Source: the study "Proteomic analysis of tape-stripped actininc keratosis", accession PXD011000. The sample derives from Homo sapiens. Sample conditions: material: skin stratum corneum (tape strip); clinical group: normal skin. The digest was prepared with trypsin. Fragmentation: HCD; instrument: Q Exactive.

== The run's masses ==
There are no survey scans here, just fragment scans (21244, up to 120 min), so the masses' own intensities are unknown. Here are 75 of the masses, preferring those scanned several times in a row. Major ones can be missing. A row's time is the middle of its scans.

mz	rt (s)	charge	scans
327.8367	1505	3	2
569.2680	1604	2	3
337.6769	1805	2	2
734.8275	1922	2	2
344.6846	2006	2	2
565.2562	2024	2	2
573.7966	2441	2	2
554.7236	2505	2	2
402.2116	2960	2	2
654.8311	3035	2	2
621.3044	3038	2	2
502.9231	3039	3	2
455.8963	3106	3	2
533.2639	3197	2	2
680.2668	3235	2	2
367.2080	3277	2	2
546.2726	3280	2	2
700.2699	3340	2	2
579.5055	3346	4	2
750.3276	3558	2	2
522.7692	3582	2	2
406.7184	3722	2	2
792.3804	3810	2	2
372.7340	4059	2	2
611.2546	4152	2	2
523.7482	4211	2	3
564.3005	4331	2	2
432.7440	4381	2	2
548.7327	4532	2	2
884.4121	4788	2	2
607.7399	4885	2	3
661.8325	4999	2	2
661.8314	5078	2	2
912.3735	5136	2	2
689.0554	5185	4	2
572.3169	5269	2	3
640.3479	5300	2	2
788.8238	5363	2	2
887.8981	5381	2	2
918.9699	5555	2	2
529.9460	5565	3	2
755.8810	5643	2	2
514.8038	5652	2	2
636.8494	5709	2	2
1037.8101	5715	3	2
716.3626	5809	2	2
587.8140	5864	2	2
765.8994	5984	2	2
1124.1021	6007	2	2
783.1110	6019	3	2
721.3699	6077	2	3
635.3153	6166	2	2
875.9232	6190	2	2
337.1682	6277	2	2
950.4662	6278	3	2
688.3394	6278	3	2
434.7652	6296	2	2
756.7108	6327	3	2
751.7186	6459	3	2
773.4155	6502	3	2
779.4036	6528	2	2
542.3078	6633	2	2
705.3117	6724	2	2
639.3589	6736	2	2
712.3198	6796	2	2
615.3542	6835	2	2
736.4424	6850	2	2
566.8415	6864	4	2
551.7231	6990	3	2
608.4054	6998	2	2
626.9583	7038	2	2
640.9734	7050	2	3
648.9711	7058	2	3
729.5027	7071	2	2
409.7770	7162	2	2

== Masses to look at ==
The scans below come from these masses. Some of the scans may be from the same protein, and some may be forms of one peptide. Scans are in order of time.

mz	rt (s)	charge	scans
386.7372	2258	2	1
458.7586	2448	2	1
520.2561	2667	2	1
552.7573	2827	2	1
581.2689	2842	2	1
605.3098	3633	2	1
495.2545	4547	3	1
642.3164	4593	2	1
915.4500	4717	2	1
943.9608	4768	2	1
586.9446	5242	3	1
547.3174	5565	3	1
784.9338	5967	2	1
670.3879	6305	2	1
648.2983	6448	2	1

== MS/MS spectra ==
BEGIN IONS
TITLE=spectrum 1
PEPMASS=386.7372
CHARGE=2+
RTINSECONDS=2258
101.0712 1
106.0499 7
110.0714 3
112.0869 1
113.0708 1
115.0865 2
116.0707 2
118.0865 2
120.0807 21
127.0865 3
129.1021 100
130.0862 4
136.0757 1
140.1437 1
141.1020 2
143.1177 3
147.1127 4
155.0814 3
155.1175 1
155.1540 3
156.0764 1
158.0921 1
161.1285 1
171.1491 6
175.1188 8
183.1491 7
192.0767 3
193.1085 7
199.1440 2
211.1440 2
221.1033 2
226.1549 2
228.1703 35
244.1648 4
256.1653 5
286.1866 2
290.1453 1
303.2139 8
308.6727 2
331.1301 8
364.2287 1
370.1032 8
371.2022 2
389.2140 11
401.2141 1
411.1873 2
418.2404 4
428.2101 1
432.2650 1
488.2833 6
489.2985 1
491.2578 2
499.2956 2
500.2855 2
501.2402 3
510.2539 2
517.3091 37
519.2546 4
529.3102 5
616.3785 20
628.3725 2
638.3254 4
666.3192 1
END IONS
Annotation:
175.1188 y1
418.2404 y4
517.3091 y5
616.3785 y6
256.1653 b2
158.0921 y1-NH3
401.2141 y4-NH3
499.2956 y5-H2O
500.2855 y5-NH3
129.1021 a1
228.1703 a2
171.1491 internal-VV-CO
199.1440 internal-VV
112.0869 immonium R-NH3
Best match: [+57.0215]-VVVAATR
Confidence in the match: strong, 85%

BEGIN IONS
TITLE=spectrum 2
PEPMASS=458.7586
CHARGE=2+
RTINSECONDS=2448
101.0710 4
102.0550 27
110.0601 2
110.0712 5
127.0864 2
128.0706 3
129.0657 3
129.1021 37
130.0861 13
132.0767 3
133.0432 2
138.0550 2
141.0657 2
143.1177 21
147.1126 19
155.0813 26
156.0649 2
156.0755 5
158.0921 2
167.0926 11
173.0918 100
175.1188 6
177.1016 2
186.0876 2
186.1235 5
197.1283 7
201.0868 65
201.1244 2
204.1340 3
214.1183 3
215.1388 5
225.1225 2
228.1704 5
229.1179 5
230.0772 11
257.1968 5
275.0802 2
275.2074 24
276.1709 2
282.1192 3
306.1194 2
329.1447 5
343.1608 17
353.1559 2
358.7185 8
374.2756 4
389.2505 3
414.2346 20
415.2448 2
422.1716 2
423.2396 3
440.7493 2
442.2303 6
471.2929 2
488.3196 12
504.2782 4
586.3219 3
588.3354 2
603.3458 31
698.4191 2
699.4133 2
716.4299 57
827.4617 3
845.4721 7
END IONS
Annotation:
147.1126 y1
275.2074 y2
374.2756 y3
488.3196 y4
603.3458 y5
716.4299 y6
358.7185 y6 2+
845.4721 y7
423.2396 y7 2+
201.0868 b2
129.1021 y1-H2O
130.0861 y1-NH3
257.1968 y2-H2O
471.2929 y4-NH3
586.3219 y5-NH3
698.4191 y6-H2O
827.4617 y7-H2O
414.2346 y7-H2O 2+
173.0918 a2
186.1235 internal-NV-CO
201.1244 internal-ID-CO
214.1183 internal-NV
228.1704 internal-VK
229.1179 internal-ID
230.0772 internal-DN
329.1447 internal-DNV
343.1608 internal-IDN
442.2303 internal-IDNV
102.0550 immonium E
Best match: AEIDNVKK
Confidence in the match: very strong, 99%

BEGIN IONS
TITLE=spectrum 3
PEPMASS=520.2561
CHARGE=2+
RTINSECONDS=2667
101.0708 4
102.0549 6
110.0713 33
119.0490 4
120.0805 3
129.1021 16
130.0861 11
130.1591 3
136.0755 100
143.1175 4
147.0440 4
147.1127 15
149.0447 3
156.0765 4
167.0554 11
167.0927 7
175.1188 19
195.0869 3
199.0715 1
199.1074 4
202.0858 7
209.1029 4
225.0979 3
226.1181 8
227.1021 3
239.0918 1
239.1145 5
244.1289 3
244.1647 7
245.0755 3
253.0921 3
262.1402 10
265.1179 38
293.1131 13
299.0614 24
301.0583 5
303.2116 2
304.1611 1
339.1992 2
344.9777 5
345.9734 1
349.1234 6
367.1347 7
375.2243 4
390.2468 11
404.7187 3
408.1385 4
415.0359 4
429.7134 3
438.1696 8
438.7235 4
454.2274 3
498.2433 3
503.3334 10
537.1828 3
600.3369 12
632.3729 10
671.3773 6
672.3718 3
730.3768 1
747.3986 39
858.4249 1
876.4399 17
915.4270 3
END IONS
Annotation:
175.1188 y1
303.2116 y2
390.2468 y3
503.3334 y4
632.3729 y5
747.3986 y6
876.4399 y7
438.7235 y7 2+
293.1131 b2
408.1385 b3
537.1828 b4
730.3768 y6-NH3
858.4249 y7-H2O
429.7134 y7-H2O 2+
265.1179 a2
245.0755 internal-ED
102.0549 immonium E
136.0755 immonium Y
Best match: YEDEISKR
Confidence in the match: very strong, 99%

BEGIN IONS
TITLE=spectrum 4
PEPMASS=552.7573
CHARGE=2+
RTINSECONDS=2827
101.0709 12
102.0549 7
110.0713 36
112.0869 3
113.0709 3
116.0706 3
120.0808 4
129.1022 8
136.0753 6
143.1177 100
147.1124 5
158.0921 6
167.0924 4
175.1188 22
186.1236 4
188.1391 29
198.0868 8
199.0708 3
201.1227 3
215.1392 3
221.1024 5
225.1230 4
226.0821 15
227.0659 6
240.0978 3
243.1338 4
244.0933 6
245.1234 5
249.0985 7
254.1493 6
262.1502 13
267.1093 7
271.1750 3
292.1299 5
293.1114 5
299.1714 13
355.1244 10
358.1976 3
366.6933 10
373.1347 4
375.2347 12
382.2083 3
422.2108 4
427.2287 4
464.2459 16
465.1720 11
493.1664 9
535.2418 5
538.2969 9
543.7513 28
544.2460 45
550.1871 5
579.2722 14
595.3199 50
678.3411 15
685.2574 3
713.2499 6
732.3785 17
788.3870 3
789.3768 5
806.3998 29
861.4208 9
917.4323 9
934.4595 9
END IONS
Annotation:
175.1188 y1
262.1502 y2
375.2347 y3
538.2969 y4
595.3199 y5
732.3785 y6
366.6933 y6 2+
861.4208 y7
244.0933 b2
373.1347 b3
158.0921 y1-NH3
245.1234 y2-NH3
422.2108 y7-H2O 2+
226.0821 b2-H2O
227.0659 b2-NH3
355.1244 b3-H2O
493.1664 b4-NH3
550.1871 b5-NH3
713.2499 b6-NH3
101.0709 a1
543.7513 precursor-H2O 2+
544.2460 precursor-NH3 2+
201.1227 internal-IS
249.0985 internal-EH-H2O
267.1093 internal-EH
102.0549 immonium E
110.0713 immonium H
112.0869 immonium R-NH3
136.0753 immonium Y
Best match: QDEHGYISR
Confidence in the match: very strong, 99%

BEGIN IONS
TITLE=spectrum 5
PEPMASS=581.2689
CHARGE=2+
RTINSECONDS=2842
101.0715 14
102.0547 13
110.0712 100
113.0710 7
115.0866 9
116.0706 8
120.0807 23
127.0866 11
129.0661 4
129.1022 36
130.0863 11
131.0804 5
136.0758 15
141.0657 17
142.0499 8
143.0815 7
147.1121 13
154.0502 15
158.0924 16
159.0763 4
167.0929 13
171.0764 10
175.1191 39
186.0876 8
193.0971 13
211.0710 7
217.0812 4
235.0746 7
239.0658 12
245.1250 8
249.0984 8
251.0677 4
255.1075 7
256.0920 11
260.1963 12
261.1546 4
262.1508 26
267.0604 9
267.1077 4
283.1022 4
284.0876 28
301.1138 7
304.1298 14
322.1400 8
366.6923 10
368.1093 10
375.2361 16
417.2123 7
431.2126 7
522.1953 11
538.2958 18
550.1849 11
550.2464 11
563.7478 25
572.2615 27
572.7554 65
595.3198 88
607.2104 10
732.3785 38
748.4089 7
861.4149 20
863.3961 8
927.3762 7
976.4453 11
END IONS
Compared with scan 4, this peptide measures about 57.02 Da heavier. Shared peaks include scan 4's y1, y2, y3, y4, y5, y6, y6 2+ and y7. Moved by the same mass: that scan's b2 to 301.1138.
Annotation:
175.1191 y1
262.1508 y2
375.2361 y3
538.2958 y4
595.3198 y5
732.3785 y6
366.6923 y6 2+
861.4149 y7
431.2126 y7 2+
976.4453 y8
186.0876 b1
301.1138 b2
245.1250 y2-NH3
283.1022 b2-H2O
284.0876 b2-NH3
550.1849 b4-NH3
607.2104 b5-NH3
158.0924 a1
572.2615 precursor-H2O 2+
572.7554 precursor-NH3 2+
249.0984 internal-EH-H2O
267.1077 internal-EH
101.0715 immonium Q
102.0547 immonium E
110.0712 immonium H
136.0758 immonium Y
Best match: [+57.0215]-QDEHGYISR
Confidence in the match: strong, 85%

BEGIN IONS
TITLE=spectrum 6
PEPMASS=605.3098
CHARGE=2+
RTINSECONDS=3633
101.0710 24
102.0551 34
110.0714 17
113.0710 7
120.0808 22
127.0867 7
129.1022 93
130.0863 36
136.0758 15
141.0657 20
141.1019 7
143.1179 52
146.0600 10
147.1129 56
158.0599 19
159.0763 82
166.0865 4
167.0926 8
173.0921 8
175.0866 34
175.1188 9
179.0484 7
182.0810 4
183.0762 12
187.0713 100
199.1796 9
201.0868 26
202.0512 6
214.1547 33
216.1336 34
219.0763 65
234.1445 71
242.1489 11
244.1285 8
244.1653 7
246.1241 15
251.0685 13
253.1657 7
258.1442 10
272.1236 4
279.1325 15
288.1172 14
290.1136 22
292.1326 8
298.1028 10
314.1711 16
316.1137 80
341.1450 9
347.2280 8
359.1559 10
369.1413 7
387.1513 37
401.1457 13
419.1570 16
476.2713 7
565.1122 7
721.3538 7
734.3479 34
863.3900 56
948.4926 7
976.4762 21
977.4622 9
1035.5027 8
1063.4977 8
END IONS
Annotation:
147.1129 y1
234.1445 y2
347.2280 y3
476.2713 y4
734.3479 b5
863.3900 b6
976.4762 b7
1063.4977 b8
129.1022 y1-H2O
130.0863 y1-NH3
216.1336 y2-H2O
253.1657 b2-NH3
102.0551 immonium E
136.0758 immonium Y
Best match: IRYE[+57.0215]DEISK
Confidence in the match: very weak, 30%
Other candidates: IRYED[+57.0215]EISK, very weak, 15%; [+57.0215]-IRYEDEISK, very weak, 10%
These differ only in where the modification sits.

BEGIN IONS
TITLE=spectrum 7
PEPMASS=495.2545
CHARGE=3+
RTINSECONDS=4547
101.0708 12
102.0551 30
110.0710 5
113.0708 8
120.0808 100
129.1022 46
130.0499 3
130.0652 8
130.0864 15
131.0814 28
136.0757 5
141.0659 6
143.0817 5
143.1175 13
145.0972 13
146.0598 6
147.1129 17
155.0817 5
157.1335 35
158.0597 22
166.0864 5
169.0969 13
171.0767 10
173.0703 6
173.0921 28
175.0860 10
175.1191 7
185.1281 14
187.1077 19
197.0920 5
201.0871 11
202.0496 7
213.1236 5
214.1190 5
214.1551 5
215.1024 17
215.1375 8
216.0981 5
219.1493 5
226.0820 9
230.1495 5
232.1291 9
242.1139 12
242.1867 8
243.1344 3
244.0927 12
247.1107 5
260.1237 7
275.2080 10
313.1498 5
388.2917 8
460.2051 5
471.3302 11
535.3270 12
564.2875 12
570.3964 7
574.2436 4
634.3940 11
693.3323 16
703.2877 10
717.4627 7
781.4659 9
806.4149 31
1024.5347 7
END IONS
Annotation:
147.1129 y1
275.2080 y2
388.2917 y3
535.3270 y4
634.3940 y5
781.4659 y6
260.1237 b2
460.2051 b4
574.2436 b5
703.2877 b6
129.1022 y1-H2O
130.0864 y1-NH3
471.3302 y4-CH4SO
570.3964 y5-CH4SO
717.4627 y6-CH4SO
242.1139 b2-H2O
313.1498 b3-H2O
131.0814 a1
232.1291 a2
102.0551 immonium E
120.0808 immonium F
Best match: [+57.0215]-TTAENEFVM[+15.9949]LKK
Confidence in the match: moderate, 75%

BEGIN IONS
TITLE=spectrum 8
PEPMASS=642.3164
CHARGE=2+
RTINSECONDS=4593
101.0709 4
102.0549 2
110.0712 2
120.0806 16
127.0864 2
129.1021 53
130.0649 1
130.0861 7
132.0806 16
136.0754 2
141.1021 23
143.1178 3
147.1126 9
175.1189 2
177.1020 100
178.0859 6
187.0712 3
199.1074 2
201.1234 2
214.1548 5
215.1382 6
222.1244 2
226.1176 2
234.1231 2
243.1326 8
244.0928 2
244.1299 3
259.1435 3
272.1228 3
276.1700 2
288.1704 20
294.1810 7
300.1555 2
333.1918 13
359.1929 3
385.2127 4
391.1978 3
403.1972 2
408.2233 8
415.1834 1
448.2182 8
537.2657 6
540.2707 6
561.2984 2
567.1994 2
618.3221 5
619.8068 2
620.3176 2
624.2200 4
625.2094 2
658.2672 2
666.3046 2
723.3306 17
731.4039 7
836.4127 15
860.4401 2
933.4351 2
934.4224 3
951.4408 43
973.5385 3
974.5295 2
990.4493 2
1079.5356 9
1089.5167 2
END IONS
Annotation:
147.1126 y1
294.1810 y2
408.2233 y3
537.2657 y4
666.3046 y5
723.3306 y6
836.4127 y7
951.4408 y8
1079.5356 y9
540.2707 y9 2+
333.1918 b2
448.2182 b3
561.2984 b4
618.3221 b5
990.4493 b8
129.1021 y1-H2O
130.0861 y1-NH3
276.1700 y2-H2O
391.1978 y3-NH3
933.4351 y8-H2O
934.4224 y8-NH3
177.1020 a1
187.0712 internal-GE
244.0928 internal-EN
244.1299 internal-KD
300.1555 internal-LGE
415.1834 internal-DLGE
102.0549 immonium E
120.0806 immonium F
Best match: [+57.0215]-FKDLGEENFK
Confidence in the match: strong, 85%

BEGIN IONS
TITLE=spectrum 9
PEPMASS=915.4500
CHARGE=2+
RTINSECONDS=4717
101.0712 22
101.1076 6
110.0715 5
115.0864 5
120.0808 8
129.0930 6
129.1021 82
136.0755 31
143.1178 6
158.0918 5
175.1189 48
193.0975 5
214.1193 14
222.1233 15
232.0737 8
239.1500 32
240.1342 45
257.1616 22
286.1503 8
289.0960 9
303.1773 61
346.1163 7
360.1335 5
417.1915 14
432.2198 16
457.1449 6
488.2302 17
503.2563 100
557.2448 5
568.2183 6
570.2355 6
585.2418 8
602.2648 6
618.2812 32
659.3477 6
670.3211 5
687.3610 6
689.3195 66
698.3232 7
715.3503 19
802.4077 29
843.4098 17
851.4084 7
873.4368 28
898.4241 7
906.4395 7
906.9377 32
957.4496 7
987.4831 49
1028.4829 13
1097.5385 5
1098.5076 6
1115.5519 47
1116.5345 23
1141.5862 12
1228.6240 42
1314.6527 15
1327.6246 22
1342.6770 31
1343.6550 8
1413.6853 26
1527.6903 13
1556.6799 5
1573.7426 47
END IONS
Annotation:
175.1189 y1
303.1773 y2
432.2198 y3
503.2563 y4
618.2812 y5
689.3195 y6
802.4077 y7
873.4368 y8
987.4831 y9
1115.5519 y10
1228.6240 y11
1342.6770 y12
1413.6853 y13
1573.7426 y14
851.4084 y15 2+
257.1616 b2
417.1915 b3
488.2302 b4
602.2648 b5
715.3503 b6
843.4098 b7
957.4496 b8
1028.4829 b9
1141.5862 b10
1327.6246 b12
158.0918 y1-NH3
286.1503 y2-NH3
1097.5385 y10-H2O
1098.5076 y10-NH3
239.1500 b2-H2O
240.1342 b2-NH3
585.2418 b5-NH3
698.3232 b6-NH3
101.1076 a1
687.3610 a6
906.4395 precursor-H2O 2+
906.9377 precursor-NH3 2+
232.0737 internal-C[+57.0215]A
289.0960 internal-QC[+57.0215]
346.1163 internal-C[+57.0215]AN
360.1335 internal-QC[+57.0215]A
101.0712 immonium Q
Best match: KQC[+57.0215]ANLQNAIADAEQR
Confidence in the match: very strong, 99%

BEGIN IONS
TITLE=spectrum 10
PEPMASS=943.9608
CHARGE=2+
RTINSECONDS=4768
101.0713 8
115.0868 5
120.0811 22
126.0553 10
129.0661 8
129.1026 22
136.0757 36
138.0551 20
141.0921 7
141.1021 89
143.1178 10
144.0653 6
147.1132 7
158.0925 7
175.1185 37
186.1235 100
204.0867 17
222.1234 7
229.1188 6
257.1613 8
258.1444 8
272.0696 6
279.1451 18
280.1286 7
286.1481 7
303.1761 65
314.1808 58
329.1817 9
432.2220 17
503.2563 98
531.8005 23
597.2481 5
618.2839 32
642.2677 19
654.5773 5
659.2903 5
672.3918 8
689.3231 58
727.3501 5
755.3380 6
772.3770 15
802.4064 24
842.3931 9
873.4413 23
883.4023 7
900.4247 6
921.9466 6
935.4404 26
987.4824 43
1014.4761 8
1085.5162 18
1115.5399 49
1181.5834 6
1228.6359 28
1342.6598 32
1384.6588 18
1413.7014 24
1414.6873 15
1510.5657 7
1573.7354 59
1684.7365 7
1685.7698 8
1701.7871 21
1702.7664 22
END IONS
Compared with scan 9, the neutral mass is about 57.02 Da heavier. Recurring here: that scan's y7, y8, y9, y10, y11, y12, y13 and y14. Moved by the same mass: scan 9's b2 to 314.1808, b5 to 659.2903, b6 to 772.3770, b7 to 900.4247, b8 to 1014.4761.
Annotation:
175.1185 y1
303.1761 y2
432.2220 y3
503.2563 y4
618.2839 y5
689.3231 y6
802.4064 y7
873.4413 y8
987.4824 y9
1115.5399 y10
1228.6359 y11
1342.6598 y12
1413.7014 y13
1573.7354 y14
1701.7871 y15
186.1235 b1
314.1808 b2
659.2903 b5
772.3770 b6
900.4247 b7
1014.4761 b8
1085.5162 b9
1384.6588 b12
158.0925 y1-NH3
286.1481 y2-NH3
842.3931 y15-H2O 2+
642.2677 b5-NH3
755.3380 b6-NH3
883.4023 b7-NH3
1181.5834 b10-NH3
935.4404 precursor-NH3 2+
101.0713 immonium Q
Best match: [+57.0215]-KQC[+57.0215]ANLQNAIADAEQR
Confidence in the match: strong, 90%

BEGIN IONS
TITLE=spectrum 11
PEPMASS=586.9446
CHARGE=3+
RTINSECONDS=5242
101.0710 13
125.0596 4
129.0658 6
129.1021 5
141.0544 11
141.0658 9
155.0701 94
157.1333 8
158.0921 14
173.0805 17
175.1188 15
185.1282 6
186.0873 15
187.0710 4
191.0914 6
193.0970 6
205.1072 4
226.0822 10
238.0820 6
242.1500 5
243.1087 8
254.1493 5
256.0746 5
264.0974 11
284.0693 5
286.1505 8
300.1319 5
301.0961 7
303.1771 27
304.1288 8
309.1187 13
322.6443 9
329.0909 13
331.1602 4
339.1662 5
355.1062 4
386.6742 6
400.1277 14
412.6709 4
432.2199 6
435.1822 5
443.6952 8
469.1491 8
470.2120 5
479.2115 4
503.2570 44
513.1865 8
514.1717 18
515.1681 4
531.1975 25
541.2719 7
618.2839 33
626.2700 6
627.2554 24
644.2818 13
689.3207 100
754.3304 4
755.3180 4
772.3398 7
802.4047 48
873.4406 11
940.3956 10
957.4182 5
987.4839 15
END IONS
Compared with scan 9, the neutral mass is about 71.07 Da lighter. Recurring here: that scan's y2, y3, y4, y5, y6, y7, y8 and y9. Moved by the same mass: scan 9's b2 to 186.0873 (b1 here), b5 to 531.1975 (b4 here), b6 to 644.2818 (b5 here), b7 to 772.3398 (b6 here), b9 to 957.4182 (b8 here).
Annotation:
175.1188 y1
303.1771 y2
432.2199 y3
503.2570 y4
618.2839 y5
689.3207 y6
802.4047 y7
873.4406 y8
987.4839 y9
186.0873 b1
531.1975 b4
644.2818 b5
772.3398 b6
957.4182 b8
286.1505 y2-NH3
329.0909 b2-NH3
400.1277 b3-NH3
513.1865 b4-H2O
514.1717 b4-NH3
626.2700 b5-H2O
627.2554 b5-NH3
754.3304 b6-H2O
755.3180 b6-NH3
940.3956 b8-NH3
158.0921 a1
157.1333 internal-AI-CO
185.1282 internal-AI
187.0710 internal-AD
242.1500 internal-LQ
243.1087 internal-QN
101.0710 immonium Q
Best match: [+57.0215]-QC[+57.0215]ANLQNAIADAEQR
Confidence in the match: weak, 50%

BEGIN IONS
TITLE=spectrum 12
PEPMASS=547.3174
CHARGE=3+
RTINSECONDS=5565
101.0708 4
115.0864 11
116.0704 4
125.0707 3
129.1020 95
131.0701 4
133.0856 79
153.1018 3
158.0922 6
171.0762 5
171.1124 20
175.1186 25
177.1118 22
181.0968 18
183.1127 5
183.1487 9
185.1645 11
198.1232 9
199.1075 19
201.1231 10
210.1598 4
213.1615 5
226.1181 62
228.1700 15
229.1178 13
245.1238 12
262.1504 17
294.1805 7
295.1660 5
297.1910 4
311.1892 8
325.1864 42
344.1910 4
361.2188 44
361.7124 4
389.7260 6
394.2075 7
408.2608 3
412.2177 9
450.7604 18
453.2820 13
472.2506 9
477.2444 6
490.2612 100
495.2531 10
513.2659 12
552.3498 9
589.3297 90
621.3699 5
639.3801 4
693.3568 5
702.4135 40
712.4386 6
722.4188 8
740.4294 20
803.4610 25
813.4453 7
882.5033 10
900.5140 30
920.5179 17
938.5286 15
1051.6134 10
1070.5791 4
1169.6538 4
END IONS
Annotation:
175.1186 y1
262.1504 y2
361.2188 y3
490.2612 y4
589.3297 y5
295.1660 y5 2+
702.4135 y6
803.4610 y7
900.5140 y8
450.7604 y8 2+
228.1700 b2
453.2820 b4
552.3498 b5
639.3801 b6
740.4294 b7
938.5286 b9
1051.6134 b10
158.0922 y1-NH3
245.1238 y2-NH3
344.1910 y3-NH3
472.2506 y4-H2O
882.5033 y8-H2O
1070.5791 y10-H2O
1169.6538 y11-H2O
210.1598 b2-H2O
621.3699 b6-H2O
311.1892 b6-H2O 2+
722.4188 b7-H2O
361.7124 b7-H2O 2+
920.5179 b9-H2O
712.4386 a7
171.1124 internal-TP-CO
181.0968 internal-TP-H2O
185.1645 internal-LV-CO
198.1232 internal-PQ-CO
199.1075 internal-TP
201.1231 internal-VE-CO
213.1615 internal-LV
226.1181 internal-PQ
229.1178 internal-VE
325.1864 internal-VPQ
412.2177 internal-PQVS
513.2659 internal-PQVST
101.0708 immonium Q
Best match: KVPQVSTPTLVEVSR
Confidence in the match: very strong, 99%

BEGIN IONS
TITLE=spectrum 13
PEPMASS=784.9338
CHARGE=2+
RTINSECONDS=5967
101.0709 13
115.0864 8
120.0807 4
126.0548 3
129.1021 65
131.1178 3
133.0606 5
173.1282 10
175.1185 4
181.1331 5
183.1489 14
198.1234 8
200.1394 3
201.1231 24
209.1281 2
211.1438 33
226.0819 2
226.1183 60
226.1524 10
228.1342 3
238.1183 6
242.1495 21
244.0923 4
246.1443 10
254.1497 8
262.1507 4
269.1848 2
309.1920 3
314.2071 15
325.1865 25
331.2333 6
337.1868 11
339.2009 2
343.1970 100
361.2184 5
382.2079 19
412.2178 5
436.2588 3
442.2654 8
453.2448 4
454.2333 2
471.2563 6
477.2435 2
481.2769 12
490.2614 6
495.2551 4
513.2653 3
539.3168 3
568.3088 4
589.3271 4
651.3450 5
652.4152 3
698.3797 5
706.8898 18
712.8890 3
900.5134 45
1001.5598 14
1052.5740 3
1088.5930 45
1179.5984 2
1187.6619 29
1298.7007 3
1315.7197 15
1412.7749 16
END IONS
Against scan 12, this peptide measures about 71.08 Da lighter. The peaks in common include scan 12's y1, y2, y3, y4, y5 and y8. Shifted by that mass: that scan's b4 to 382.2079 (b3 here), b5 to 481.2769 (b4 here), b6 to 568.3088 (b5 here).
Annotation:
175.1185 y1
262.1507 y2
361.2184 y3
490.2614 y4
589.3271 y5
900.5134 y8
1001.5598 y9
1088.5930 y10
1187.6619 y11
1315.7197 y12
1412.7749 y13
706.8898 y13 2+
254.1497 b2
382.2079 b3
481.2769 b4
568.3088 b5
1298.7007 y12-NH3
698.3797 y13-NH3 2+
651.3450 b6-H2O
129.1021 a1
226.1524 a2
198.1234 internal-PQ-CO
200.1394 internal-QV-CO
226.1183 internal-PQ
228.1342 internal-QV
314.2071 internal-TLV
325.1865 internal-PQV
412.2178 internal-PQVS
513.2653 internal-PQVST
101.0709 immonium Q
Best match: [+57.0215]-VPQVSTPTLVEVSR
Confidence in the match: strong, 85%

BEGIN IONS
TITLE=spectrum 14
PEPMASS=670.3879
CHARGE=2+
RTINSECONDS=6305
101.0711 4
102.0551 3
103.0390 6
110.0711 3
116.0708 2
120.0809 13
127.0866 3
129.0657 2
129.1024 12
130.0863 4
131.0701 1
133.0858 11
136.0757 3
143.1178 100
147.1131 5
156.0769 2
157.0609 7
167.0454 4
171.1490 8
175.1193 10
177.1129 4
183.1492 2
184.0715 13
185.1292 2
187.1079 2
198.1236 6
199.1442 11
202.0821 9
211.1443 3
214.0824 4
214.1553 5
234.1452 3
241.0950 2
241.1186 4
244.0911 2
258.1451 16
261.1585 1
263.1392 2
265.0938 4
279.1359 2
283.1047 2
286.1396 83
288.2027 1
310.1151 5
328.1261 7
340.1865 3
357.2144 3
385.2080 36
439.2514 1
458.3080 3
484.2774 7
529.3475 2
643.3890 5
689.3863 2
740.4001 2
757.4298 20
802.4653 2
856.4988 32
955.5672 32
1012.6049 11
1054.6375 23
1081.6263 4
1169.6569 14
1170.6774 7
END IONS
Annotation:
175.1193 y1
288.2027 y2
458.3080 y4
529.3475 y5
643.3890 y6
757.4298 y7
856.4988 y8
955.5672 y9
1054.6375 y10
1169.6569 y11
286.1396 b2
385.2080 b3
484.2774 b4
740.4001 y7-NH3
143.1178 a1
258.1451 a2
357.2144 a3
101.0711 internal-AG-CO
129.0657 internal-AG
171.1490 internal-VV-CO
199.1442 internal-VV
Best match: [+57.0215]-IDVVVNNAGILR
Confidence in the match: strong, 90%

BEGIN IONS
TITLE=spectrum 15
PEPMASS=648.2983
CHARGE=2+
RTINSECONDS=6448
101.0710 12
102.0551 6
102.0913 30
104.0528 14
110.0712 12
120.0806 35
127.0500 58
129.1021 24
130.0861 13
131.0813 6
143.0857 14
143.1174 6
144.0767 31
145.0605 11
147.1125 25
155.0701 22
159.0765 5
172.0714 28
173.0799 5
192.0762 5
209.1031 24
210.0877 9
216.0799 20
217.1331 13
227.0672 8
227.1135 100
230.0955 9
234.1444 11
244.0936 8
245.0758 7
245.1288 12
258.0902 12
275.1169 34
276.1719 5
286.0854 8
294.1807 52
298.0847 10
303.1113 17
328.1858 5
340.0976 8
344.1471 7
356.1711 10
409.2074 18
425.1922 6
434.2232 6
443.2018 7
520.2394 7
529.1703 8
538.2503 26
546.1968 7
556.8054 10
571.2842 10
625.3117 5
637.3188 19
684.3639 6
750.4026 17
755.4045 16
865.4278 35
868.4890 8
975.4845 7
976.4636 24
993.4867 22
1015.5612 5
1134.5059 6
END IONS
Annotation:
147.1125 y1
294.1807 y2
409.2074 y3
538.2503 y4
637.3188 y5
750.4026 y6
865.4278 y7
993.4867 y8
172.0714 b1
303.1113 b2
546.1968 b4
129.1021 y1-H2O
130.0861 y1-NH3
276.1719 y2-H2O
520.2394 y4-H2O
975.4845 y8-H2O
976.4636 y8-NH3
286.0854 b2-NH3
529.1703 b4-NH3
144.0767 a1
275.1169 a2
227.0672 internal-ED-H2O
244.0936 internal-QD
245.0758 internal-ED
328.1858 internal-DLV
344.1471 internal-VED
101.0710 immonium Q
102.0551 immonium E
104.0528 immonium M
120.0806 immonium F
Best match: [+57.0215]-NMQDLVEDFK
Confidence in the match: moderate, 80%

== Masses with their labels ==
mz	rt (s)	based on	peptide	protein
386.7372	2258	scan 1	[+57.0215]-VVVAATR	NCSTN
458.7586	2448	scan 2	AEIDNVKK	KRT5 (or a close relative)
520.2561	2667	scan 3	YEDEISKR	KRT80 (or a close relative)
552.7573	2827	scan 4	QDEHGYISR	HSPB1
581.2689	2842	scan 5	[+57.0215]-QDEHGYISR	HSPB1
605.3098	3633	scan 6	IRYE[+57.0215]DEISK (only a guess)	KRT80 (or a close relative), if the peptide is right
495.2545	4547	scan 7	[+57.0215]-TTAENEFVM[+15.9949]LKK (uncertain)	KRT5 (or a close relative), if the peptide is right
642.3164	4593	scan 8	[+57.0215]-FKDLGEENFK	ALB
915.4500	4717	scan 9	KQC[+57.0215]ANLQNAIADAEQR	KRT5 (or a close relative)
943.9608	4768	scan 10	[+57.0215]-KQC[+57.0215]ANLQNAIADAEQR	KRT5 (or a close relative)
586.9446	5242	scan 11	[+57.0215]-QC[+57.0215]ANLQNAIADAEQR (uncertain)	KRT5 (or a close relative), if the peptide is right
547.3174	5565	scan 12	KVPQVSTPTLVEVSR	ALB
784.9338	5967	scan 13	[+57.0215]-VPQVSTPTLVEVSR	ALB
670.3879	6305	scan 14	[+57.0215]-IDVVVNNAGILR	HSD17B4
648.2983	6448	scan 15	[+57.0215]-NMQDLVEDFK (uncertain)	KRT5 (or a close relative), if the peptide is right

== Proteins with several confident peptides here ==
- Scans 2, 9 and 10: 2 peptides of Keratin, type II cytoskeletal 5 (KRT5, P13647). These scans cover residues 398-420 of its 590 residues. Scans 7, 11 and 15 may belong here too.
- Scans 8, 12 and 13: 3 peptides of Albumin (ALB, P02768). These scans cover residues 35-44 and 438-452 of its 609 residues.